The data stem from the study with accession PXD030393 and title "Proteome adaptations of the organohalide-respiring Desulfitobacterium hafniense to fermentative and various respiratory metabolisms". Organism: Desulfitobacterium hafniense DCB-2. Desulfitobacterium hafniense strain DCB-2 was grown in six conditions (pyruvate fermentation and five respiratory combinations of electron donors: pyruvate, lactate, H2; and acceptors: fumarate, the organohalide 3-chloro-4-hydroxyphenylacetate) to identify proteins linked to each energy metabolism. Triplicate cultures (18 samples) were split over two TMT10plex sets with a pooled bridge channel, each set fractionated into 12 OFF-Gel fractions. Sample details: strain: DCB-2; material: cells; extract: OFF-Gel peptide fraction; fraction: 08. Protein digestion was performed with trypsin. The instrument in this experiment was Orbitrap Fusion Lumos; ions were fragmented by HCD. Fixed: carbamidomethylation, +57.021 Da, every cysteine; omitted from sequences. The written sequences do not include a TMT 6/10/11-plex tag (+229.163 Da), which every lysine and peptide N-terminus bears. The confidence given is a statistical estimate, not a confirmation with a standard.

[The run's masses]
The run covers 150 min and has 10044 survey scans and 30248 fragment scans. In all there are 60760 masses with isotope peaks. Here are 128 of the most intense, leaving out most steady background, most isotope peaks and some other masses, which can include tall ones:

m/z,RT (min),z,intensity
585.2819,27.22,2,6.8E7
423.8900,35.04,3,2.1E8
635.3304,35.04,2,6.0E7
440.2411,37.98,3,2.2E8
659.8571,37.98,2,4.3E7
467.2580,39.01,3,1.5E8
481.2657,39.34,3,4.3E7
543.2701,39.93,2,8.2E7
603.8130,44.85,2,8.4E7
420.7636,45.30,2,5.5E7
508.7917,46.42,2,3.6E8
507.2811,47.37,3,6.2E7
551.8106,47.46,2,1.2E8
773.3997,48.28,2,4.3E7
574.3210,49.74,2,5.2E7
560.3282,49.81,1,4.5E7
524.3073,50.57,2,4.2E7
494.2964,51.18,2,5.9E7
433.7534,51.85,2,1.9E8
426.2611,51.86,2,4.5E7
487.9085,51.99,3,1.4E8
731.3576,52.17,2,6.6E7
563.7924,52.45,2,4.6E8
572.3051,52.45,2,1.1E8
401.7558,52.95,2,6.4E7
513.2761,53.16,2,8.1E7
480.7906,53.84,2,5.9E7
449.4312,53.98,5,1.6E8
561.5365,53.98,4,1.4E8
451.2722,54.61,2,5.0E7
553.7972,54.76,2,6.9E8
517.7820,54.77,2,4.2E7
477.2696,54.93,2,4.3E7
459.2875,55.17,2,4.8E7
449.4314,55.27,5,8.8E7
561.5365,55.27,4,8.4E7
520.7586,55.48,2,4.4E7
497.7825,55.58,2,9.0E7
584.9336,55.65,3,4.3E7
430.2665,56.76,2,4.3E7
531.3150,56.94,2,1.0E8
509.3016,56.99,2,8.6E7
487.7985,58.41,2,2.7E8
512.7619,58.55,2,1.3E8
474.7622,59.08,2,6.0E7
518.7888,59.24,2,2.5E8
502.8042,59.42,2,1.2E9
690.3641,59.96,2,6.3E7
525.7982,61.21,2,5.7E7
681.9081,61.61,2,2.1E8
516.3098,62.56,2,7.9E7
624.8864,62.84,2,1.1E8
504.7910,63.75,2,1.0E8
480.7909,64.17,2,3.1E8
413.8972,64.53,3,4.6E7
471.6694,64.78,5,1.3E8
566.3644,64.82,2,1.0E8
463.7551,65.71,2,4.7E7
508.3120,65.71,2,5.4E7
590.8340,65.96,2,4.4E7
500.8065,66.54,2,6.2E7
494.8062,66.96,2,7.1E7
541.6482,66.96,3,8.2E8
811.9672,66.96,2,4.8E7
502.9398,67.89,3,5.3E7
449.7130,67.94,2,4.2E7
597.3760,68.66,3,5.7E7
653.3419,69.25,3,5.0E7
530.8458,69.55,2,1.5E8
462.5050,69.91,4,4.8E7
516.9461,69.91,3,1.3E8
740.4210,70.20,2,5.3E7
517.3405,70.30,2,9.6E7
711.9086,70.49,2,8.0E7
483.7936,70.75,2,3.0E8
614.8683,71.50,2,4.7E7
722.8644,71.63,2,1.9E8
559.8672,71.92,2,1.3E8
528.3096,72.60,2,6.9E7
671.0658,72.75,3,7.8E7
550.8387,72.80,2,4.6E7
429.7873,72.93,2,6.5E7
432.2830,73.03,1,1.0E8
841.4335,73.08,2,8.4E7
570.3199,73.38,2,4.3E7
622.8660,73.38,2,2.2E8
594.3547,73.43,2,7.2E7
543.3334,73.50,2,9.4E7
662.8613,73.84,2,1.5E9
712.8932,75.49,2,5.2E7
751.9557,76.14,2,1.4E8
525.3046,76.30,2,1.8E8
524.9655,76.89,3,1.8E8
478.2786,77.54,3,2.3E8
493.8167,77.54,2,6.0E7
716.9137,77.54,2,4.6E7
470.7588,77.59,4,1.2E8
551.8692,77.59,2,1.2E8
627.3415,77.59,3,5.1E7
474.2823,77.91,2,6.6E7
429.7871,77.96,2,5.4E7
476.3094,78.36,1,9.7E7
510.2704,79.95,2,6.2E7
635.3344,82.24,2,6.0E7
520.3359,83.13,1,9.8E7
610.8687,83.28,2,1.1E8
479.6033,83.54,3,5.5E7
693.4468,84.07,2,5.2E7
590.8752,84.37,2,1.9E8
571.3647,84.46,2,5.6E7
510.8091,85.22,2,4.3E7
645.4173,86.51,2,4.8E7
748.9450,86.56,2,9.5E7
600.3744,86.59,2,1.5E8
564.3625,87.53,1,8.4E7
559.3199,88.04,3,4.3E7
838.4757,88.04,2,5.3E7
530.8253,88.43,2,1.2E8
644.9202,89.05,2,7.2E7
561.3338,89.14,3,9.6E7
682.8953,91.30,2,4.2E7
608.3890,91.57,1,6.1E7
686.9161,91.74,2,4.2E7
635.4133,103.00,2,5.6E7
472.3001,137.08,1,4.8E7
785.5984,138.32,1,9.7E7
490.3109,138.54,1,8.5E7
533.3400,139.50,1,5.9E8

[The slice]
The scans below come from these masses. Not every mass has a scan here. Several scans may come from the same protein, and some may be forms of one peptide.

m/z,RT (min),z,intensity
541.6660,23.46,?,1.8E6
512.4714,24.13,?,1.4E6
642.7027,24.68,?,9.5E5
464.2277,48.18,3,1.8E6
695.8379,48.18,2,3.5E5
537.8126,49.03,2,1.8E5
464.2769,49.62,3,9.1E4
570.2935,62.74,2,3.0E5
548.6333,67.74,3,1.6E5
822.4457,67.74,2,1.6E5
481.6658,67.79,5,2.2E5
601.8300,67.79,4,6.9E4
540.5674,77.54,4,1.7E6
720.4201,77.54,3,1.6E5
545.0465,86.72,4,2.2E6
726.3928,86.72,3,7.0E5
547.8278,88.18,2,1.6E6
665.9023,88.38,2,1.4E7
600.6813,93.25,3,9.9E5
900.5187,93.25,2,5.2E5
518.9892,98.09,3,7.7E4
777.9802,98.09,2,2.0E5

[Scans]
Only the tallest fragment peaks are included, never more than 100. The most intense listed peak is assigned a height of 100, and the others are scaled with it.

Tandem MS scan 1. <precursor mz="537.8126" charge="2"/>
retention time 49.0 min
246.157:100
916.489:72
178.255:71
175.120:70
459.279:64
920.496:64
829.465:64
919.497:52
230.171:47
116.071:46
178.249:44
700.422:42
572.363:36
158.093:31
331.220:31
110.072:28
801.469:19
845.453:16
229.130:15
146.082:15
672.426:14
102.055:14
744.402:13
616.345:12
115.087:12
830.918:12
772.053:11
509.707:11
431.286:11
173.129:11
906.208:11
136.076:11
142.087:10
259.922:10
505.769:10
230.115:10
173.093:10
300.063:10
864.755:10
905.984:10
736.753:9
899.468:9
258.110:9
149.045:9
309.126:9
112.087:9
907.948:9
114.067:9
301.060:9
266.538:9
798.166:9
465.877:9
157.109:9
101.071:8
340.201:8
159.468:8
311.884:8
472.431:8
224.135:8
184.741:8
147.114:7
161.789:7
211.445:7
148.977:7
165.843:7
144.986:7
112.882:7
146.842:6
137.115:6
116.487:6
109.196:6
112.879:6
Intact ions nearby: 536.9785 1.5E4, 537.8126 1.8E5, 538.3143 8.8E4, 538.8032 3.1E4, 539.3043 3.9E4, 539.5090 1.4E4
Interpretation: TQLQEAR
Estimated probability: 98%
From: a variant or close relative of Chorismate synthase (aroC, B8FQ92)
Fragment matches: immonium Q (101.071); immonium E (102.055); immonium R-NH3 (112.087); y1-H2O (157.109); y1-NH3 (158.093); y1 (175.120); y2-NH3 (229.130); cleaved tag (230.171); y2 (246.157); b1 (331.220); a2 (431.286); b2 (459.279); b3 (572.363); y5 (616.345); a4 (672.426); b4 (700.422); y6 (744.402); a5 (801.469); b5 (829.465)

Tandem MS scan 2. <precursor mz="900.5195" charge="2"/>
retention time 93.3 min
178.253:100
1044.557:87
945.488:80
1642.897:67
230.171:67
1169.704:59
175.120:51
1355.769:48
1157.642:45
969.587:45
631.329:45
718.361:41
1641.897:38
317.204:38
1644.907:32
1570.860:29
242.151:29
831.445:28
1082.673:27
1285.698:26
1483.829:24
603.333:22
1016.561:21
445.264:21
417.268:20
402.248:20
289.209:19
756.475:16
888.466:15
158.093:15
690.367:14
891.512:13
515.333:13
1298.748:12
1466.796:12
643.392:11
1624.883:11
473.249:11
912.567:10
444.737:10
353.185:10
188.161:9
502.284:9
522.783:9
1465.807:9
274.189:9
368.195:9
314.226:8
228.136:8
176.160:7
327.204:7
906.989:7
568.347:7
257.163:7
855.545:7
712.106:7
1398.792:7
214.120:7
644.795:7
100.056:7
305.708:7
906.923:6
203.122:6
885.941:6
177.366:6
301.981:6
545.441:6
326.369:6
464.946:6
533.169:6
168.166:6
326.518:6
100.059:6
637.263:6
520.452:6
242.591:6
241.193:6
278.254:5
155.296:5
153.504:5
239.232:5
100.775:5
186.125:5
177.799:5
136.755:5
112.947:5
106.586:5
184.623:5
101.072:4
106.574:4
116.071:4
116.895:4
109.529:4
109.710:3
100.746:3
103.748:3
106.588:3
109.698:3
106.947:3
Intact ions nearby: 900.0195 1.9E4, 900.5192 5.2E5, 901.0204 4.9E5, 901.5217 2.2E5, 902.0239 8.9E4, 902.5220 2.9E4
Interpretation: SQGESLGGVLQIQVR
Estimated probability: 99%
From: Chorismate synthase (aroC, B8FQ92)
Fragment matches: immonium Q (101.072); y1-NH3 (158.093); y1 (175.120); internal-GGV (214.120); internal-QV (228.136); cleaved tag (230.171); internal-LQ (242.151); y2-NH3 (257.163); y2 (274.189); a1 (289.209); b1 (317.204); internal-LGGV (327.204); y3 (402.248); a2 (417.268); b2 (445.264); b3 (502.284); y4 (515.333); a4 (603.333); b4 (631.329); y5 (643.392); a5 (690.367); b5 (718.361); y6 (756.475); b6 (831.445); y7 (855.545); b7 (888.466); prec-H2O 2+ (891.512); y8 (912.567); b8 (945.488); y9 (969.587); a9 (1016.561); b9 (1044.557); y10 (1082.673); b10 (1157.642); y11 (1169.704); b11 (1285.698); y12 (1298.748); y13 (1355.769); b12 (1398.792); y14-H2O (1465.807); y14-NH3 (1466.796); y14 (1483.829)

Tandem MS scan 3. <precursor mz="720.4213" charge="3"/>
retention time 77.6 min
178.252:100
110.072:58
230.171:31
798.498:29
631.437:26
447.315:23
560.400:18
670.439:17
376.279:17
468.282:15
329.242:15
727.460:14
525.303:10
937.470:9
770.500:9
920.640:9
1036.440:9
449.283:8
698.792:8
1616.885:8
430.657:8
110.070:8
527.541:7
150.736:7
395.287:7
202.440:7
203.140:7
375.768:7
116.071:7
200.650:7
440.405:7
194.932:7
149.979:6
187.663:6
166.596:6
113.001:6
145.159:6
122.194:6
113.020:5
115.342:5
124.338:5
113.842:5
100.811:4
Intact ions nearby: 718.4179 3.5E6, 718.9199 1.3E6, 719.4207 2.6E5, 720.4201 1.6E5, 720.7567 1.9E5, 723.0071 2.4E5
Interpretation: VLIDGAHNVDGAHALAK
Estimated probability: 99%
From: tetrahydrofolate synthase (Dhaf_4360, B8FVG3)
Fragment matches: immonium H (110.072); cleaved tag (230.171); b1 (329.242); y1 (376.279); y2 (447.315); b7 2+ (468.282); b8 2+ (525.303); y3 (560.400); y4 (631.437); b4 (670.439); b5 (727.460); a6 (770.500); b6 (798.498)

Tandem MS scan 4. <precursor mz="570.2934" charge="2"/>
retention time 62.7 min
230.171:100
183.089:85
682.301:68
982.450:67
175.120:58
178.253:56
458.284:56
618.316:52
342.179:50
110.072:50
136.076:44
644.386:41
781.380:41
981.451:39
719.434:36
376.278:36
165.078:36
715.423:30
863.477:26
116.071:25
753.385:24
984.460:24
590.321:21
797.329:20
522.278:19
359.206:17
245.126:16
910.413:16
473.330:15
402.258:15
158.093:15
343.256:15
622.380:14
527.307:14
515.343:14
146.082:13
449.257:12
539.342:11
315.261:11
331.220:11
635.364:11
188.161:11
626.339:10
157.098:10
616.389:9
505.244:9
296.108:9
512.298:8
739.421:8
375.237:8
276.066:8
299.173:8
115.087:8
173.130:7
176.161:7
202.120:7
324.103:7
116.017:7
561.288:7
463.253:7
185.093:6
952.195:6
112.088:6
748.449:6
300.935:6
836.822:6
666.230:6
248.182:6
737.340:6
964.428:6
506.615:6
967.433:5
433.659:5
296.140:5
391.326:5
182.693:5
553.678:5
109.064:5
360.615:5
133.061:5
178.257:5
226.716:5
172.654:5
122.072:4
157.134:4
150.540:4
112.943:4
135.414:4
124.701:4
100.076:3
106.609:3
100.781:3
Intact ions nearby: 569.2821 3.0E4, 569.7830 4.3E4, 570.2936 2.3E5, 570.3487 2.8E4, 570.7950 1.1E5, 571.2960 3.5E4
Interpretation: LDCYPSR
Estimated probability: 90%
From: ABC transporter related (Dhaf_4548, B8FWQ1)
Fragment matches: immonium R-NH3 (112.088); immonium Y (136.076); y1-NH3 (158.093); y1 (175.120); cleaved tag (230.171); y2-NH3 (245.126); a1 (315.261); y3-NH3 (342.179); b1 (343.256); y3 (359.206); b2 (458.284); y4-NH3 (505.244); prec-H2O 2+ (561.288); a3 (590.321); b3 (618.316); y5 (682.301); a4 (753.385); b4 (781.380); y6 (797.329)

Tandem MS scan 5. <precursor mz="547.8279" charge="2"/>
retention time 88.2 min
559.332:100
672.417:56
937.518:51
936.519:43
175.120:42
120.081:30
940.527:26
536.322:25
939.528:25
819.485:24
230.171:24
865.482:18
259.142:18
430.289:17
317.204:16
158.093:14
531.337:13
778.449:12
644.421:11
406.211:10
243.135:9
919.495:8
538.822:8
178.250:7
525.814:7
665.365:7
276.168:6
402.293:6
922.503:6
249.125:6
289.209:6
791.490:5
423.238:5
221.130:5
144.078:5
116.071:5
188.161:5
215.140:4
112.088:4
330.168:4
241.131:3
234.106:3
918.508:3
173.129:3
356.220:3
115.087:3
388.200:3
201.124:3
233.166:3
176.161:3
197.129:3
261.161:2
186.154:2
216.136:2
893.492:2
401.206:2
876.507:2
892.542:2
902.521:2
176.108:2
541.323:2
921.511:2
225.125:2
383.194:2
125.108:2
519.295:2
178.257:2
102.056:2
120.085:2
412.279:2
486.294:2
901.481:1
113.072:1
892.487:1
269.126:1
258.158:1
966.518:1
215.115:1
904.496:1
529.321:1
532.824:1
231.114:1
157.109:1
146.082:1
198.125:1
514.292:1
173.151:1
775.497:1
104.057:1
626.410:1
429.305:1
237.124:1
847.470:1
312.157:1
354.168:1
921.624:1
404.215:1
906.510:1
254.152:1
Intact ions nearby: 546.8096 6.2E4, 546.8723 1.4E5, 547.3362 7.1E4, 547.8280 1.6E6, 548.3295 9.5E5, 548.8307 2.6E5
Interpretation: SLEIFTR
Estimated probability: 99%
From: Pyridinium-3,5-bisthiocarboxylic acid mononucleotide nickel insertion protein (larC, B8G2K7)
Fragment matches: immonium E (102.056); immonium R-NH3 (112.088); immonium F (120.081); y1-H2O (157.109); y1-NH3 (158.093); y1 (175.120); internal-LE-CO (215.140); internal-FT-CO (221.130); internal-LE-H2O (225.125); cleaved tag (230.171); internal-FT-H2O (231.114); internal-IF-CO (233.166); internal-LE (243.135); internal-FT (249.125); y2-H2O (258.158); y2-NH3 (259.142); internal-IF (261.161); y2 (276.168); a1 (289.209); b1 (317.204); internal-LEI (356.220); a2 (402.293); y3-NH3 (406.211); b2-H2O (412.279); y3 (423.238); b2 (430.289); y4-NH3 (519.295); a3 (531.337); y4 (536.322); prec-H2O 2+ (538.822); b3-H2O (541.323); b3 (559.332); a4 (644.421); y5 (665.365); b4 (672.417); y6 (778.449); a5 (791.490); b5 (819.485); b6-H2O (902.521)

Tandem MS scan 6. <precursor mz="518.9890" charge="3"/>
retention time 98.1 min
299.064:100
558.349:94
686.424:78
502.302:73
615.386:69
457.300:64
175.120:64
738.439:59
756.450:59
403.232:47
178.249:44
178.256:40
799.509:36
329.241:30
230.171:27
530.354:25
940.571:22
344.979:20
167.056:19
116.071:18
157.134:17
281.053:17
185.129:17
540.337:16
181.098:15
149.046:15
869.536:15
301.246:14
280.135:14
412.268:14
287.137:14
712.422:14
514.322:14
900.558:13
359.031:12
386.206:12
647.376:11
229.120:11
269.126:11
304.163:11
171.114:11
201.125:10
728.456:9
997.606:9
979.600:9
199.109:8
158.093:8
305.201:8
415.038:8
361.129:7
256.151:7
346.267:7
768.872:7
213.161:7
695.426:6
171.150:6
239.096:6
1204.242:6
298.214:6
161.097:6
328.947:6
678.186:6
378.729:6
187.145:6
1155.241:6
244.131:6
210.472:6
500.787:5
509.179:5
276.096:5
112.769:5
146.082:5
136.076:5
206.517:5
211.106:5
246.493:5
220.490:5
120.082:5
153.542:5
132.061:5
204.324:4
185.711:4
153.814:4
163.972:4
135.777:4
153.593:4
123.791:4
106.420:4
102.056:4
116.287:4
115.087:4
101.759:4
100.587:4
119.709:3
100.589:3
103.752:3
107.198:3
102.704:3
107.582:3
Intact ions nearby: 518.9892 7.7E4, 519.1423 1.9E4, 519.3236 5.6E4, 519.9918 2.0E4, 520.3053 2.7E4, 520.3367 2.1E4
Interpretation: VQTPTLALVVER
Estimated probability: 99%
From: DNA topoisomerase 3 (topB, B8FZ29)
Fragment matches: immonium E (102.056); internal-LA-CO (157.134); y1-NH3 (158.093); internal-TP-CO (171.114); y1 (175.120); internal-TP-H2O (181.098); internal-LA (185.129); internal-TP (199.109); internal-VE-CO (201.125); internal-LV (213.161); internal-VE (229.120); cleaved tag (230.171); y2-NH3 (287.137); internal-LAL (298.214); a1 (301.246); y2 (304.163); b1 (329.241); y3-NH3 (386.206); y3 (403.232); b2 (457.300); y4 (502.302); a3 (530.354); b3-H2O (540.337); b3 (558.349); y5 (615.386); y6 (686.424); a5 (728.456); b5-H2O (738.439); b5 (756.450); y7 (799.509); b6 (869.536); y8 (900.558); b7 (940.571); y9-H2O (979.600); y9 (997.606)

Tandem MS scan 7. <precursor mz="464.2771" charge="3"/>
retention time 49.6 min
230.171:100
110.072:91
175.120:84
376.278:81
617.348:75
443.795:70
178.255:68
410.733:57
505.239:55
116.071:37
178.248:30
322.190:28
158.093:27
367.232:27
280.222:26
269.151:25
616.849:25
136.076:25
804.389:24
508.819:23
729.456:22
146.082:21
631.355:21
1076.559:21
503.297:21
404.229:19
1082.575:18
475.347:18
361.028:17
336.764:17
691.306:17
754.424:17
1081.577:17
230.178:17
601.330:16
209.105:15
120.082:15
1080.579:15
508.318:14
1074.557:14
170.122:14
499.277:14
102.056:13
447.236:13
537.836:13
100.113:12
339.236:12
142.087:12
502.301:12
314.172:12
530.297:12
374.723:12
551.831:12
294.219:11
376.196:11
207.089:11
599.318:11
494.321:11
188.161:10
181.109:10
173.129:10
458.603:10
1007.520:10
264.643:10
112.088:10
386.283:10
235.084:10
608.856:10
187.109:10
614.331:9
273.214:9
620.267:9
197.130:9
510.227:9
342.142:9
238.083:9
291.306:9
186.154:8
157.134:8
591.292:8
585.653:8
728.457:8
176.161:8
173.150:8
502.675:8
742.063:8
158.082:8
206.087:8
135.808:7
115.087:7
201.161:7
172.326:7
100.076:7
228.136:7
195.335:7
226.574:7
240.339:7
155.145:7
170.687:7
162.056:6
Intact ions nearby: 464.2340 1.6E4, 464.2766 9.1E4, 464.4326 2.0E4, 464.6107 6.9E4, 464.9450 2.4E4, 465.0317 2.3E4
Interpretation: KLADESNR
Estimated probability: 99%
From: Methyl-accepting chemotaxis sensory transducer (Dhaf_4636, B8FXN6)
Fragment matches: immonium E (102.056); immonium R-NH3 (112.088); y1-NH3 (158.093); y1 (175.120); cleaved tag (230.171); b1 2+ (294.219); y3 (376.196); b3 2+ (386.283); b4 2+ (443.795); prec-NH3 3+ (458.603); y4 (505.239); b5 2+ (508.318); b6 2+ (551.831); b7 2+ (608.856); y5 (620.267); y6 (691.306); y7 (804.389)

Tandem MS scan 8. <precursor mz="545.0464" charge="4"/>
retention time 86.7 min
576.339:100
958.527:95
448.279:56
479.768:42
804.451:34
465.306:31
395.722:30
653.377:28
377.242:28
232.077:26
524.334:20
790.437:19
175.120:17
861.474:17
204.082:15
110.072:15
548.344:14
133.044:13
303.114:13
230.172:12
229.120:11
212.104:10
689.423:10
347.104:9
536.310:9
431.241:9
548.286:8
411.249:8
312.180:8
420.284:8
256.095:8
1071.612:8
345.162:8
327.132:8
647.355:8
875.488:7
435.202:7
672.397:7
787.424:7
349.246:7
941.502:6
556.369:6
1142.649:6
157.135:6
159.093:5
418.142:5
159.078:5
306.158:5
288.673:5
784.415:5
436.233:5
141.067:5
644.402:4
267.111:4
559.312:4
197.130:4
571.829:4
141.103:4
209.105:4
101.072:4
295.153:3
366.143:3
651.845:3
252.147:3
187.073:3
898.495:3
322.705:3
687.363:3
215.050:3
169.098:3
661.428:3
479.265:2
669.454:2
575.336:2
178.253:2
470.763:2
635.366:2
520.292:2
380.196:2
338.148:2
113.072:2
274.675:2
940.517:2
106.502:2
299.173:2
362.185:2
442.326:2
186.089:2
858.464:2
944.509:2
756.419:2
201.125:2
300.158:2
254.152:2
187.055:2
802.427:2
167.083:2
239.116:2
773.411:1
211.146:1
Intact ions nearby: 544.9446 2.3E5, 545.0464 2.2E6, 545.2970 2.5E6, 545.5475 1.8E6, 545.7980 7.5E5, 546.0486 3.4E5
Interpretation: FAQLDACALPAHELVHR
Estimated probability: 99%
From: Tryptophan synthase alpha chain (trpA, B8FVH7)
Fragment matches: immonium Q (101.072); immonium H (110.072); immonium C(cam) (133.044); internal-PA-CO (141.103); internal-DA-CO (159.078); internal-PA (169.098); y1 (175.120); internal-DA (187.073); internal-LD-CO (201.125); internal-AC-CO (204.082); internal-AH (209.105); internal-LP (211.146); internal-LD (229.120); cleaved tag (230.172); internal-AC (232.077); internal-HE-CO (239.116); internal-HE (267.111); y2-NH3 (295.153); internal-LDA (300.158); internal-ACA (303.114); internal-PAH (306.158); y2 (312.180); internal-AHE (338.148); internal-CAL (345.162); internal-DAC (347.104); a1 (349.246); internal-HEL-H2O (362.185); b1 (377.242); internal-HEL (380.196); y6 2+ (395.722); y3 (411.249); internal-DACA (418.142); a2 (420.284); y7 2+ (431.241); internal-PAHE (435.202); b2 (448.279); y8-H2O 2+ (470.763); internal-HELV (479.265); y8 2+ (479.768); y4 (524.334); y9 2+ (536.310); internal-PAHEL (548.286); a3 (548.344); b3-NH3 (559.312); y10 2+ (571.829); b3 (576.339); y5-H2O (635.366); internal-PAHELV (647.355); y11 2+ (651.845); y5 (653.377); a4 (661.428); b4-NH3 (672.397); y12 2+ (687.363); b4 (689.423); y6-NH3 (773.411); b5-NH3 (787.424); y6 (790.437); b5 (804.451); b6-NH3 (858.464); y7 (861.474); b6 (875.488); y8-H2O (940.517); y8-NH3 (941.502); y8 (958.527); y9 (1071.612); y10 (1142.649)

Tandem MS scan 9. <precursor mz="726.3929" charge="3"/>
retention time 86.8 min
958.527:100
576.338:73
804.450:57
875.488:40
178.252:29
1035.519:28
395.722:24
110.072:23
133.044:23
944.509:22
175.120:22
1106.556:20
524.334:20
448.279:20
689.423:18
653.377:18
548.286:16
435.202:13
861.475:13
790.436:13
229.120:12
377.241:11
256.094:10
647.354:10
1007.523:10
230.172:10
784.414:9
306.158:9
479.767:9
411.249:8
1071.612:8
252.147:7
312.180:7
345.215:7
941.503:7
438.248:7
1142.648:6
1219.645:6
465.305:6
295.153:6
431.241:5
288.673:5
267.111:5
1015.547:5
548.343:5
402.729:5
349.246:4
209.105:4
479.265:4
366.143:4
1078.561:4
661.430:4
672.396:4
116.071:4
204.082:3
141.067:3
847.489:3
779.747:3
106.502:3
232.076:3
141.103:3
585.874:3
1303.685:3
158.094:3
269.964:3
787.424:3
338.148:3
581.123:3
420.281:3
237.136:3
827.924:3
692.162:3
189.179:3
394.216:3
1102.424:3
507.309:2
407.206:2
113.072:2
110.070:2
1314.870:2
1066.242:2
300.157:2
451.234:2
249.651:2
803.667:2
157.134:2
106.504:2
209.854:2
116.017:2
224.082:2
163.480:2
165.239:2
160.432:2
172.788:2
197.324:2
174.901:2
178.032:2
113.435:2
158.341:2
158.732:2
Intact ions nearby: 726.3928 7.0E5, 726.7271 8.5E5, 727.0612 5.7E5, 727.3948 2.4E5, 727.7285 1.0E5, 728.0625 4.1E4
The same neutral mass as scan 8, at another charge and at about the same time. Recurring here: scan 8's y6, y6 2+, y7, y7 2+, y8, y8 2+, y9 and y10.
Interpretation: FAQLDACALPAHELVHR
Estimated probability: 99%
From: Tryptophan synthase alpha chain (trpA, B8FVH7)
Fragment matches: immonium H (110.072); immonium C(cam) (133.044); y1-NH3 (158.094); y1 (175.120); internal-AC-CO (204.082); internal-AH (209.105); internal-LD (229.120); cleaved tag (230.172); internal-AC (232.076); internal-VH (237.136); internal-HE (267.111); y2-NH3 (295.153); internal-LDA (300.157); internal-PAH (306.158); y2 (312.180); internal-AHE (338.148); a1 (349.246); b1 (377.241); y6 2+ (395.722); y3 (411.249); a2 (420.281); y7 2+ (431.241); internal-PAHE (435.202); b2 (448.279); internal-AHEL (451.234); internal-HELV (479.265); y8 2+ (479.767); y4-NH3 (507.309); y4 (524.334); internal-PAHEL (548.286); a3 (548.343); b3 (576.338); internal-PAHELV (647.354); y5 (653.377); a4 (661.430); b4-NH3 (672.396); b4 (689.423); b5-NH3 (787.424); y6 (790.436); b5 (804.450); a6 (847.489); y7 (861.475); b6 (875.488); y8-NH3 (941.503); y8 (958.527); a7 (1007.523); b7 (1035.519); y9 (1071.612); a8 (1078.561); b8 (1106.556); y10 (1142.648); b9 (1219.645)

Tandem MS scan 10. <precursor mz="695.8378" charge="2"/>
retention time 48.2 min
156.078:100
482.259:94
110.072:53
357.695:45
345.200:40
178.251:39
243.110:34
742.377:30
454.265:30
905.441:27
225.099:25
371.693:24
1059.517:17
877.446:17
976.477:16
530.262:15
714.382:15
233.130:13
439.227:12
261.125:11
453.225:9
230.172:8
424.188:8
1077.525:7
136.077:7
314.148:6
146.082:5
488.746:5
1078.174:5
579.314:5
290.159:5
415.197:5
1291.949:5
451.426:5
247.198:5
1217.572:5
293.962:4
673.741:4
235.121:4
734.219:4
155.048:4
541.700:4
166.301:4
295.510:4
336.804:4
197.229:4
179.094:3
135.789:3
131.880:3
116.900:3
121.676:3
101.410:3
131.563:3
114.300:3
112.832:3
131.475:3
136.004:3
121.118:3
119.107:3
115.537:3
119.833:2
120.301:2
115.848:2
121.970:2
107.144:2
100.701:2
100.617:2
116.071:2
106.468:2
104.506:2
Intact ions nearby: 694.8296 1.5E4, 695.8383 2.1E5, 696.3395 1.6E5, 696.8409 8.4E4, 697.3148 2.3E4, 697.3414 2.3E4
Interpretation: DHPYYATASH
Estimated probability: 99%
From: Phosphoribulokinase/uridine kinase (Dhaf_3054, B8G016)
Fragment matches: immonium H (110.072); immonium Y (136.077); y1 (156.078); y2-H2O (225.099); cleaved tag (230.172); internal-PY-CO (233.130); internal-HP (235.121); y2 (243.110); internal-PY (261.125); y3 (314.148); b1 (345.200); y4 (415.197); internal-PYY (424.188); b5 2+ (453.225); a2 (454.265); b2 (482.259); b6 2+ (488.746); b7-H2O 2+ (530.262); b3 (579.314); a4 (714.382); b4 (742.377); a5 (877.446); b5 (905.441); b6 (976.477); b7-H2O (1059.517); b7 (1077.525)

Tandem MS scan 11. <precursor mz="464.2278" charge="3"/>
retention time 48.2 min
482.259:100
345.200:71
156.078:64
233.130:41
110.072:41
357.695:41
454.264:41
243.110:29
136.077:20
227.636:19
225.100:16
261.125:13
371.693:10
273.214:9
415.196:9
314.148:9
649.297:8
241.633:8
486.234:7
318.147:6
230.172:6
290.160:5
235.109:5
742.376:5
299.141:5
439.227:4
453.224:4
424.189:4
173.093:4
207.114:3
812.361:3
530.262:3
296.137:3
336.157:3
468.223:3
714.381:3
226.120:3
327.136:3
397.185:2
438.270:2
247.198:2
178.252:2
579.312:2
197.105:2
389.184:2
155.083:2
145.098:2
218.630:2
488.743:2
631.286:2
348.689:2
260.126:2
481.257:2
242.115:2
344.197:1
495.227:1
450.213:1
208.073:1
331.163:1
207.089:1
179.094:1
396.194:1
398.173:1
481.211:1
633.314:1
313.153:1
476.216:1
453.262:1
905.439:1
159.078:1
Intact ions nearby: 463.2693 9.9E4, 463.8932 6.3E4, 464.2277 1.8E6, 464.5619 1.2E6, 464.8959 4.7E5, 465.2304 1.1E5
The same neutral mass as scan 10, in a different charge state and at about the same time. The peaks in common include that scan's b4, b5, b5 2+, b6 2+, y1, y2, y3 and y4.
Interpretation: DHPYYATASH
Estimated probability: 99%
From: Phosphoribulokinase/uridine kinase (Dhaf_3054, B8G016)
Fragment matches: immonium H (110.072); immonium Y (136.077); internal-AT-CO (145.098); internal-AT-H2O (155.083); y1 (156.078); internal-AS (159.078); internal-AT (173.093); internal-YA-CO (207.114); y2-H2O (225.100); cleaved tag (230.172); internal-PY-CO (233.130); internal-YA (235.109); b2 2+ (241.633); internal-TAS-H2O (242.115); y2 (243.110); internal-TAS (260.126); internal-PY (261.125); b3 2+ (290.160); y3-H2O (296.137); internal-YY-CO (299.141); y3 (314.148); internal-YAT-H2O (318.147); internal-YY (327.136); internal-ATAS (331.163); internal-YAT (336.157); b1 (345.200); b4 2+ (371.693); y4-H2O (397.185); internal-YYA (398.173); y4 (415.196); internal-PYY (424.189); b5 2+ (453.224); a2 (454.264); y5-H2O (468.223); b2 (482.259); y5 (486.234); b6 2+ (488.743); internal-PYYA (495.227); b7-H2O 2+ (530.262); b3 (579.312); y6-H2O (631.286); y6 (649.297); a4 (714.381); b4 (742.376); y7 (812.361); b5 (905.439)

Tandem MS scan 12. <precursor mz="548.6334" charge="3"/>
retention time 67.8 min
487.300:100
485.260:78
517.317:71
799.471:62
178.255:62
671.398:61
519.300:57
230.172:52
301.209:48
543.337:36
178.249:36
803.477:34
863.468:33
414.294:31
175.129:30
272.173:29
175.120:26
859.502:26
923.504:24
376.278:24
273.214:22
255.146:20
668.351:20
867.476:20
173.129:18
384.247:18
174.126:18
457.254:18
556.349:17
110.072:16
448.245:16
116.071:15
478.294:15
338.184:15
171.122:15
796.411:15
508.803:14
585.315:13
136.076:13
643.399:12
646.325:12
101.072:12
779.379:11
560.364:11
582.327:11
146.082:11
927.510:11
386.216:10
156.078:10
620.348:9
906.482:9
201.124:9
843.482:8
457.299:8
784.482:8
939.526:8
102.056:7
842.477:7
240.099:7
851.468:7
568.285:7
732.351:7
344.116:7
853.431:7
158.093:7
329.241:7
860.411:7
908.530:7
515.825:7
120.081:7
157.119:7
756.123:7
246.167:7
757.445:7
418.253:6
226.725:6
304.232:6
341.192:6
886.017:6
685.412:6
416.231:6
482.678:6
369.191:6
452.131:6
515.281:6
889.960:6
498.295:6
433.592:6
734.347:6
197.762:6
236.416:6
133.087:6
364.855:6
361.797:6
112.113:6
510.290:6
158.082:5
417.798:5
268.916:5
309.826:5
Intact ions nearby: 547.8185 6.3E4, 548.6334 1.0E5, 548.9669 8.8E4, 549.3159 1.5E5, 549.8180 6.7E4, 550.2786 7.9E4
Interpretation: AIEQIQM[Oxidation]QANPR
Estimated probability: 99%
From: DNA-directed DNA polymerase (Dhaf_0061, B8FY25)
Fragment matches: immonium Q (101.072); immonium E (102.056); y1-NH3 (158.093); y1 (175.120); cleaved tag (230.172); y2-NH3 (255.146); y2 (272.173); a1 (273.214); b1 (301.209); y3-NH3 (369.191); y3 (386.216); b2 (414.294); y4 (457.254); b3 (543.337); y5-NH3 (568.285); y5 (585.315); a4 (643.399); y6-CH4SO (668.351); b4 (671.398); y6 (732.351); b5 (784.482); y7-CH4SO (796.411); y7 (860.411)

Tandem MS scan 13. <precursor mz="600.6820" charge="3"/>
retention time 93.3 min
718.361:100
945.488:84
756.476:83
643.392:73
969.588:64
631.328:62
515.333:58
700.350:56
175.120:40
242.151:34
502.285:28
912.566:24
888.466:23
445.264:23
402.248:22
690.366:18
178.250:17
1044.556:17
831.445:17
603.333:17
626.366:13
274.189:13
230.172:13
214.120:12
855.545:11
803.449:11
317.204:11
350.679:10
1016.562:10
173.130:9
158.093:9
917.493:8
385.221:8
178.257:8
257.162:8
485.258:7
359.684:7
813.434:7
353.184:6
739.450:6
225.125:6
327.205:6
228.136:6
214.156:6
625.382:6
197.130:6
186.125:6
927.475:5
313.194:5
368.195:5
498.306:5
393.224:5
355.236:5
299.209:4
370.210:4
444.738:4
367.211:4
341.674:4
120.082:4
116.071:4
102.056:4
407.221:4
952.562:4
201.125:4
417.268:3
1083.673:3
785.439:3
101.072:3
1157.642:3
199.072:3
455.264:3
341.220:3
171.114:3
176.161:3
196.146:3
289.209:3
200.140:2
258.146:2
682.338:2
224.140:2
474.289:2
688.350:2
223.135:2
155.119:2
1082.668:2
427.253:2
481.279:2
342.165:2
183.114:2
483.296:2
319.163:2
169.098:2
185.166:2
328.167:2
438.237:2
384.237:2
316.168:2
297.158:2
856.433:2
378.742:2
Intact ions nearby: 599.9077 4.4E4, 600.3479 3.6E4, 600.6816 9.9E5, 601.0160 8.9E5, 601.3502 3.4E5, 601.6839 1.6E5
Same neutral mass as scan 2, at another charge and at about the same time. Recurring here: scan 2's y3, y4, y5, y6, y7, y8, y9 and y10.
Interpretation: SQGESLGGVLQIQVR
Estimated probability: 99%
From: Chorismate synthase (aroC, B8FQ92)
Fragment matches: immonium Q (101.072); immonium E (102.056); y1-NH3 (158.093); internal-LG (171.114); internal-SL-CO (173.130); y1 (175.120); internal-SL-H2O (183.114); internal-QV-CO (200.140); internal-SL (201.125); internal-GGV (214.120); internal-LQ-CO (214.156); internal-QV (228.136); cleaved tag (230.172); internal-LQ (242.151); y2-NH3 (257.162); internal-SLG (258.146); y2 (274.189); a1 (289.209); b1 (317.204); internal-LGGV (327.205); internal-VLQ (341.220); internal-LQI (355.236); internal-QIQ (370.210); y6 2+ (378.742); y3-H2O (384.237); y3-NH3 (385.221); y3 (402.248); a2 (417.268); b2-H2O (427.253); b2 (445.264); a3 (474.289); internal-LQIQ (483.296); b3-NH3 (485.258); y4-NH3 (498.306); b3 (502.285); y4 (515.333); a4 (603.333); y5-NH3 (626.366); b4 (631.328); y5 (643.392); a5 (690.366); b5-H2O (700.350); b5 (718.361); y6-NH3 (739.450); y6 (756.476); a6 (803.449); b6-H2O (813.434); b6 (831.445); y7 (855.545); b7 (888.466); y8 (912.566); a8 (917.493); b8-H2O (927.475); b8 (945.488); y9-NH3 (952.562); y9 (969.588); a9 (1016.562); b9 (1044.556); y10 (1082.668); b10 (1157.642)

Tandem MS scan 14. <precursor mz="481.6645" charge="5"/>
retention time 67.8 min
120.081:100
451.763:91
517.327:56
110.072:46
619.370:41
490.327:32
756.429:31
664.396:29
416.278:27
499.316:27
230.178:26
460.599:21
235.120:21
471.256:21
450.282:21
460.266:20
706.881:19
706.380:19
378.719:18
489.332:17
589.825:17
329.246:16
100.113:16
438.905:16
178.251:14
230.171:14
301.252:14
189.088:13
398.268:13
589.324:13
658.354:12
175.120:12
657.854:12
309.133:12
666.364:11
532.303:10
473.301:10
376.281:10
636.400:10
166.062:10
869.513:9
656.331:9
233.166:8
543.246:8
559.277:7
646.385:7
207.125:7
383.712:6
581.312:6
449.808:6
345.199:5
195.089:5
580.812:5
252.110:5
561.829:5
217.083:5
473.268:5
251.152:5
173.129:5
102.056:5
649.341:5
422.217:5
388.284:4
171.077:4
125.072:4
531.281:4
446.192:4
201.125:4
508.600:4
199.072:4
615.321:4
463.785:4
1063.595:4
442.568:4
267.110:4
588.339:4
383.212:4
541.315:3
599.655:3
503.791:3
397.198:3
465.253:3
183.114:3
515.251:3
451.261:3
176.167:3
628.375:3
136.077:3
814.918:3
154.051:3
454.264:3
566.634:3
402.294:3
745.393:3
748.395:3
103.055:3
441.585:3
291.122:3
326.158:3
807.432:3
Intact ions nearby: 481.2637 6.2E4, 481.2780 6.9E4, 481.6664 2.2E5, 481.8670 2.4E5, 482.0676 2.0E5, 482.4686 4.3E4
Interpretation: VSTFLSEPHNGHIHENK
Estimated probability: 99%
From: Abortive phage infection protein C-terminal domain-containing protein (Dhaf_2826, B8FXD1)
Fragment matches: immonium E (102.056); immonium H (110.072); immonium F (120.081); internal-ST-H2O (171.077); internal-LS-CO (173.129); internal-LS-H2O (183.114); internal-ST (189.088); internal-GH (195.089); internal-SE-H2O (199.072); internal-LS (201.125); internal-PH-CO (207.125); internal-SE (217.083); cleaved tag (230.171); internal-PH (235.120); internal-HI (251.152); internal-HN (252.110); internal-HE (267.110); a1 (301.252); internal-HNG (309.133); b1 (329.246); y1 (376.281); y4 2+ (378.719); a2 (388.284); b2-H2O (398.268); b2 (416.278); internal-NGHI (422.217); y9 3+ (438.905); internal-HNGH (446.192); y10 3+ (471.256); y2-NH3 (473.301); a3 (489.332); y2 (490.327); b3-H2O (499.316); y6 2+ (503.791); b3 (517.327); y7 2+ (532.303); internal-PHNGH (543.246); y8-NH3 2+ (580.812); y8-NH3 2+ isotope (581.312); y8 2+ (589.324); y8 2+ isotope (589.825); y3 (619.370); a4 (636.400); b4-H2O (646.385); y9-NH3 2+ (649.341); internal-PHNGHI (656.331); y9 2+ (657.854); y9 2+ isotope (658.354); b4 (664.396); y10 2+ (706.380); y10 2+ isotope (706.881); y4 (756.429); y5 (869.513); y7 (1063.595)

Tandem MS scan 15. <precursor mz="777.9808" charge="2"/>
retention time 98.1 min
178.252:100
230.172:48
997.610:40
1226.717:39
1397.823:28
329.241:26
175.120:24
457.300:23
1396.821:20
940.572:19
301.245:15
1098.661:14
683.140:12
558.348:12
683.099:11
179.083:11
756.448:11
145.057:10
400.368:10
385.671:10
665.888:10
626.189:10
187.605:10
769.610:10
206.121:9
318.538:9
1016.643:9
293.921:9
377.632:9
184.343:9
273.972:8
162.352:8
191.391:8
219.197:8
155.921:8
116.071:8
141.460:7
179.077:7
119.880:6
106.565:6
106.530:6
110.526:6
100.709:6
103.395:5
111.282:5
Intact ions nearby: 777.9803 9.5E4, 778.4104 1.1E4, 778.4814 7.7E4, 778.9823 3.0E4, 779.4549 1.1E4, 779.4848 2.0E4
Same neutral mass as scan 6, at another charge and at about the same time. The peaks in common include that scan's b1, b2, b3, b5, b7, y1 and y9.
Interpretation: VQTPTLALVVER
Estimated probability: 99%
From: DNA topoisomerase 3 (topB, B8FZ29)
Fragment matches: y1 (175.120); cleaved tag (230.172); a1 (301.245); b1 (329.241); b2 (457.300); b3 (558.348); b5 (756.448); b7 (940.572); y9 (997.610); y10 (1098.661); y11 (1226.717)

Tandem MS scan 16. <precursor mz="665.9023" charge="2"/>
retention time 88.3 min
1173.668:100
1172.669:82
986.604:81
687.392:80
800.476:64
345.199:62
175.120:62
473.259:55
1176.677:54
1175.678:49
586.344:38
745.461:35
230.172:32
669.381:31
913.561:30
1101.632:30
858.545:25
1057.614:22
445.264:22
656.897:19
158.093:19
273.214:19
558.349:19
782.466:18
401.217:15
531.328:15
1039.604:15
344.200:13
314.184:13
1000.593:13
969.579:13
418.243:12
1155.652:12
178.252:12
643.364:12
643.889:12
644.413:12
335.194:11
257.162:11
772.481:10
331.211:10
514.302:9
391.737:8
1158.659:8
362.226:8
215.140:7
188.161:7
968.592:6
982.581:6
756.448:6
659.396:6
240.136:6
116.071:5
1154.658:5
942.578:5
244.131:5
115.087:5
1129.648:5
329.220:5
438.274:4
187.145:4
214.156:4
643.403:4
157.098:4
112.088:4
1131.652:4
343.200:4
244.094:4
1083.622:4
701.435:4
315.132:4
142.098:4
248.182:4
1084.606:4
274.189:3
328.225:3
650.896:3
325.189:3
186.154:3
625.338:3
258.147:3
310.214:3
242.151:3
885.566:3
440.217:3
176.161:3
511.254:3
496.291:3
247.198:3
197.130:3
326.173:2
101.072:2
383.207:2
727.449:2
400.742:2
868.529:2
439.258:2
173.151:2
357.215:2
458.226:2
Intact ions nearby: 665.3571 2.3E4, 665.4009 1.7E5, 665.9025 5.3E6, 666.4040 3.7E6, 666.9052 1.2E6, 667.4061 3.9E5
Interpretation: DQITILSGVR
Estimated probability: 99%
From: Chorismate synthase (aroC, B8FQ92)
Fragment matches: immonium Q (101.072); immonium R-NH3 (112.088); internal-GV (157.098); y1-NH3 (158.093); y1 (175.120); internal-IT-CO (187.145); internal-IT-H2O (197.130); internal-QI-CO (214.156); internal-IT (215.140); cleaved tag (230.172); internal-LSG-H2O (240.136); internal-QI (242.151); internal-SGV (244.131); y2-NH3 (257.162); internal-LSG (258.147); y2 (274.189); internal-ITI-H2O (310.214); y3-NH3 (314.184); internal-QIT-H2O (325.189); internal-ITI (328.225); y3 (331.211); internal-QIT (343.200); b1 (345.199); internal-LSGV (357.215); y4-NH3 (401.217); y4 (418.243); a2 (445.264); b2 (473.259); y5-NH3 (514.302); y5 (531.328); a3 (558.349); b3 (586.344); y6 (644.413); prec-H2O 2+ (656.897); a4 (659.396); b4-H2O (669.381); b4 (687.392); y7-H2O (727.449); y7 (745.461); a5 (772.481); b5-H2O (782.466); b5 (800.476); y8 (858.545); a6 (885.566); b6 (913.561); y9-H2O (968.592); y9-NH3 (969.579); b7-H2O (982.581); y9 (986.604); b7 (1000.593); b8-H2O (1039.604); b8 (1057.614)

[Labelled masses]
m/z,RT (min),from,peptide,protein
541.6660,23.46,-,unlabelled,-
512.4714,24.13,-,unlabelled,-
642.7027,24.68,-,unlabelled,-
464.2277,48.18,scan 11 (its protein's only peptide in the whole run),DHPYYATASH,Phosphoribulokinase/uridine kinase (B8G016) (rests on one peptide)
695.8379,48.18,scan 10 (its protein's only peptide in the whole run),DHPYYATASH,Phosphoribulokinase/uridine kinase (B8G016) (rests on one peptide)
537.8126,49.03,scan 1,TQLQEAR,a variant or close relative of aroC
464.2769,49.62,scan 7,KLADESNR,Methyl-accepting chemotaxis sensory transducer (B8FXN6)
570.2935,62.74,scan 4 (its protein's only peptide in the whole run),LDCYPSR,ABC transporter related (B8FWQ1) (rests on one peptide)
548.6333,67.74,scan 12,AIEQIQM[Oxidation]QANPR,DNA-directed DNA polymerase (B8FY25)
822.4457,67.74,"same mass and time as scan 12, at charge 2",AIEQIQM[Oxidation]QANPR,DNA-directed DNA polymerase (B8FY25)
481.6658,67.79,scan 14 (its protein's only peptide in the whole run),VSTFLSEPHNGHIHENK,Abortive phage infection protein C-terminal domain-containing protein (B8FXD1) (rests on one peptide)
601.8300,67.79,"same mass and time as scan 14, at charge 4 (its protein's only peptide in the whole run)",VSTFLSEPHNGHIHENK,Abortive phage infection protein C-terminal domain-containing protein (B8FXD1) (rests on one peptide)
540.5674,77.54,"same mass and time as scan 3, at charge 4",VLIDGAHNVDGAHALAK,tetrahydrofolate synthase (B8FVG3)
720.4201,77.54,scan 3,VLIDGAHNVDGAHALAK,tetrahydrofolate synthase (B8FVG3)
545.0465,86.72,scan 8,FAQLDACALPAHELVHR,trpA
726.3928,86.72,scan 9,FAQLDACALPAHELVHR,trpA
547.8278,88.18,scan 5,SLEIFTR,larC
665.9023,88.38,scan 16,DQITILSGVR,aroC
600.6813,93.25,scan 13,SQGESLGGVLQIQVR,aroC
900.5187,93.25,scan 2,SQGESLGGVLQIQVR,aroC
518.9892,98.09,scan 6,VQTPTLALVVER,topB
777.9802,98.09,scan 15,VQTPTLALVVER,topB

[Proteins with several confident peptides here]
- Scans 1, 2, 13 and 16: 3 peptides of Chorismate synthase (aroC, B8FQ92) or of its close relatives.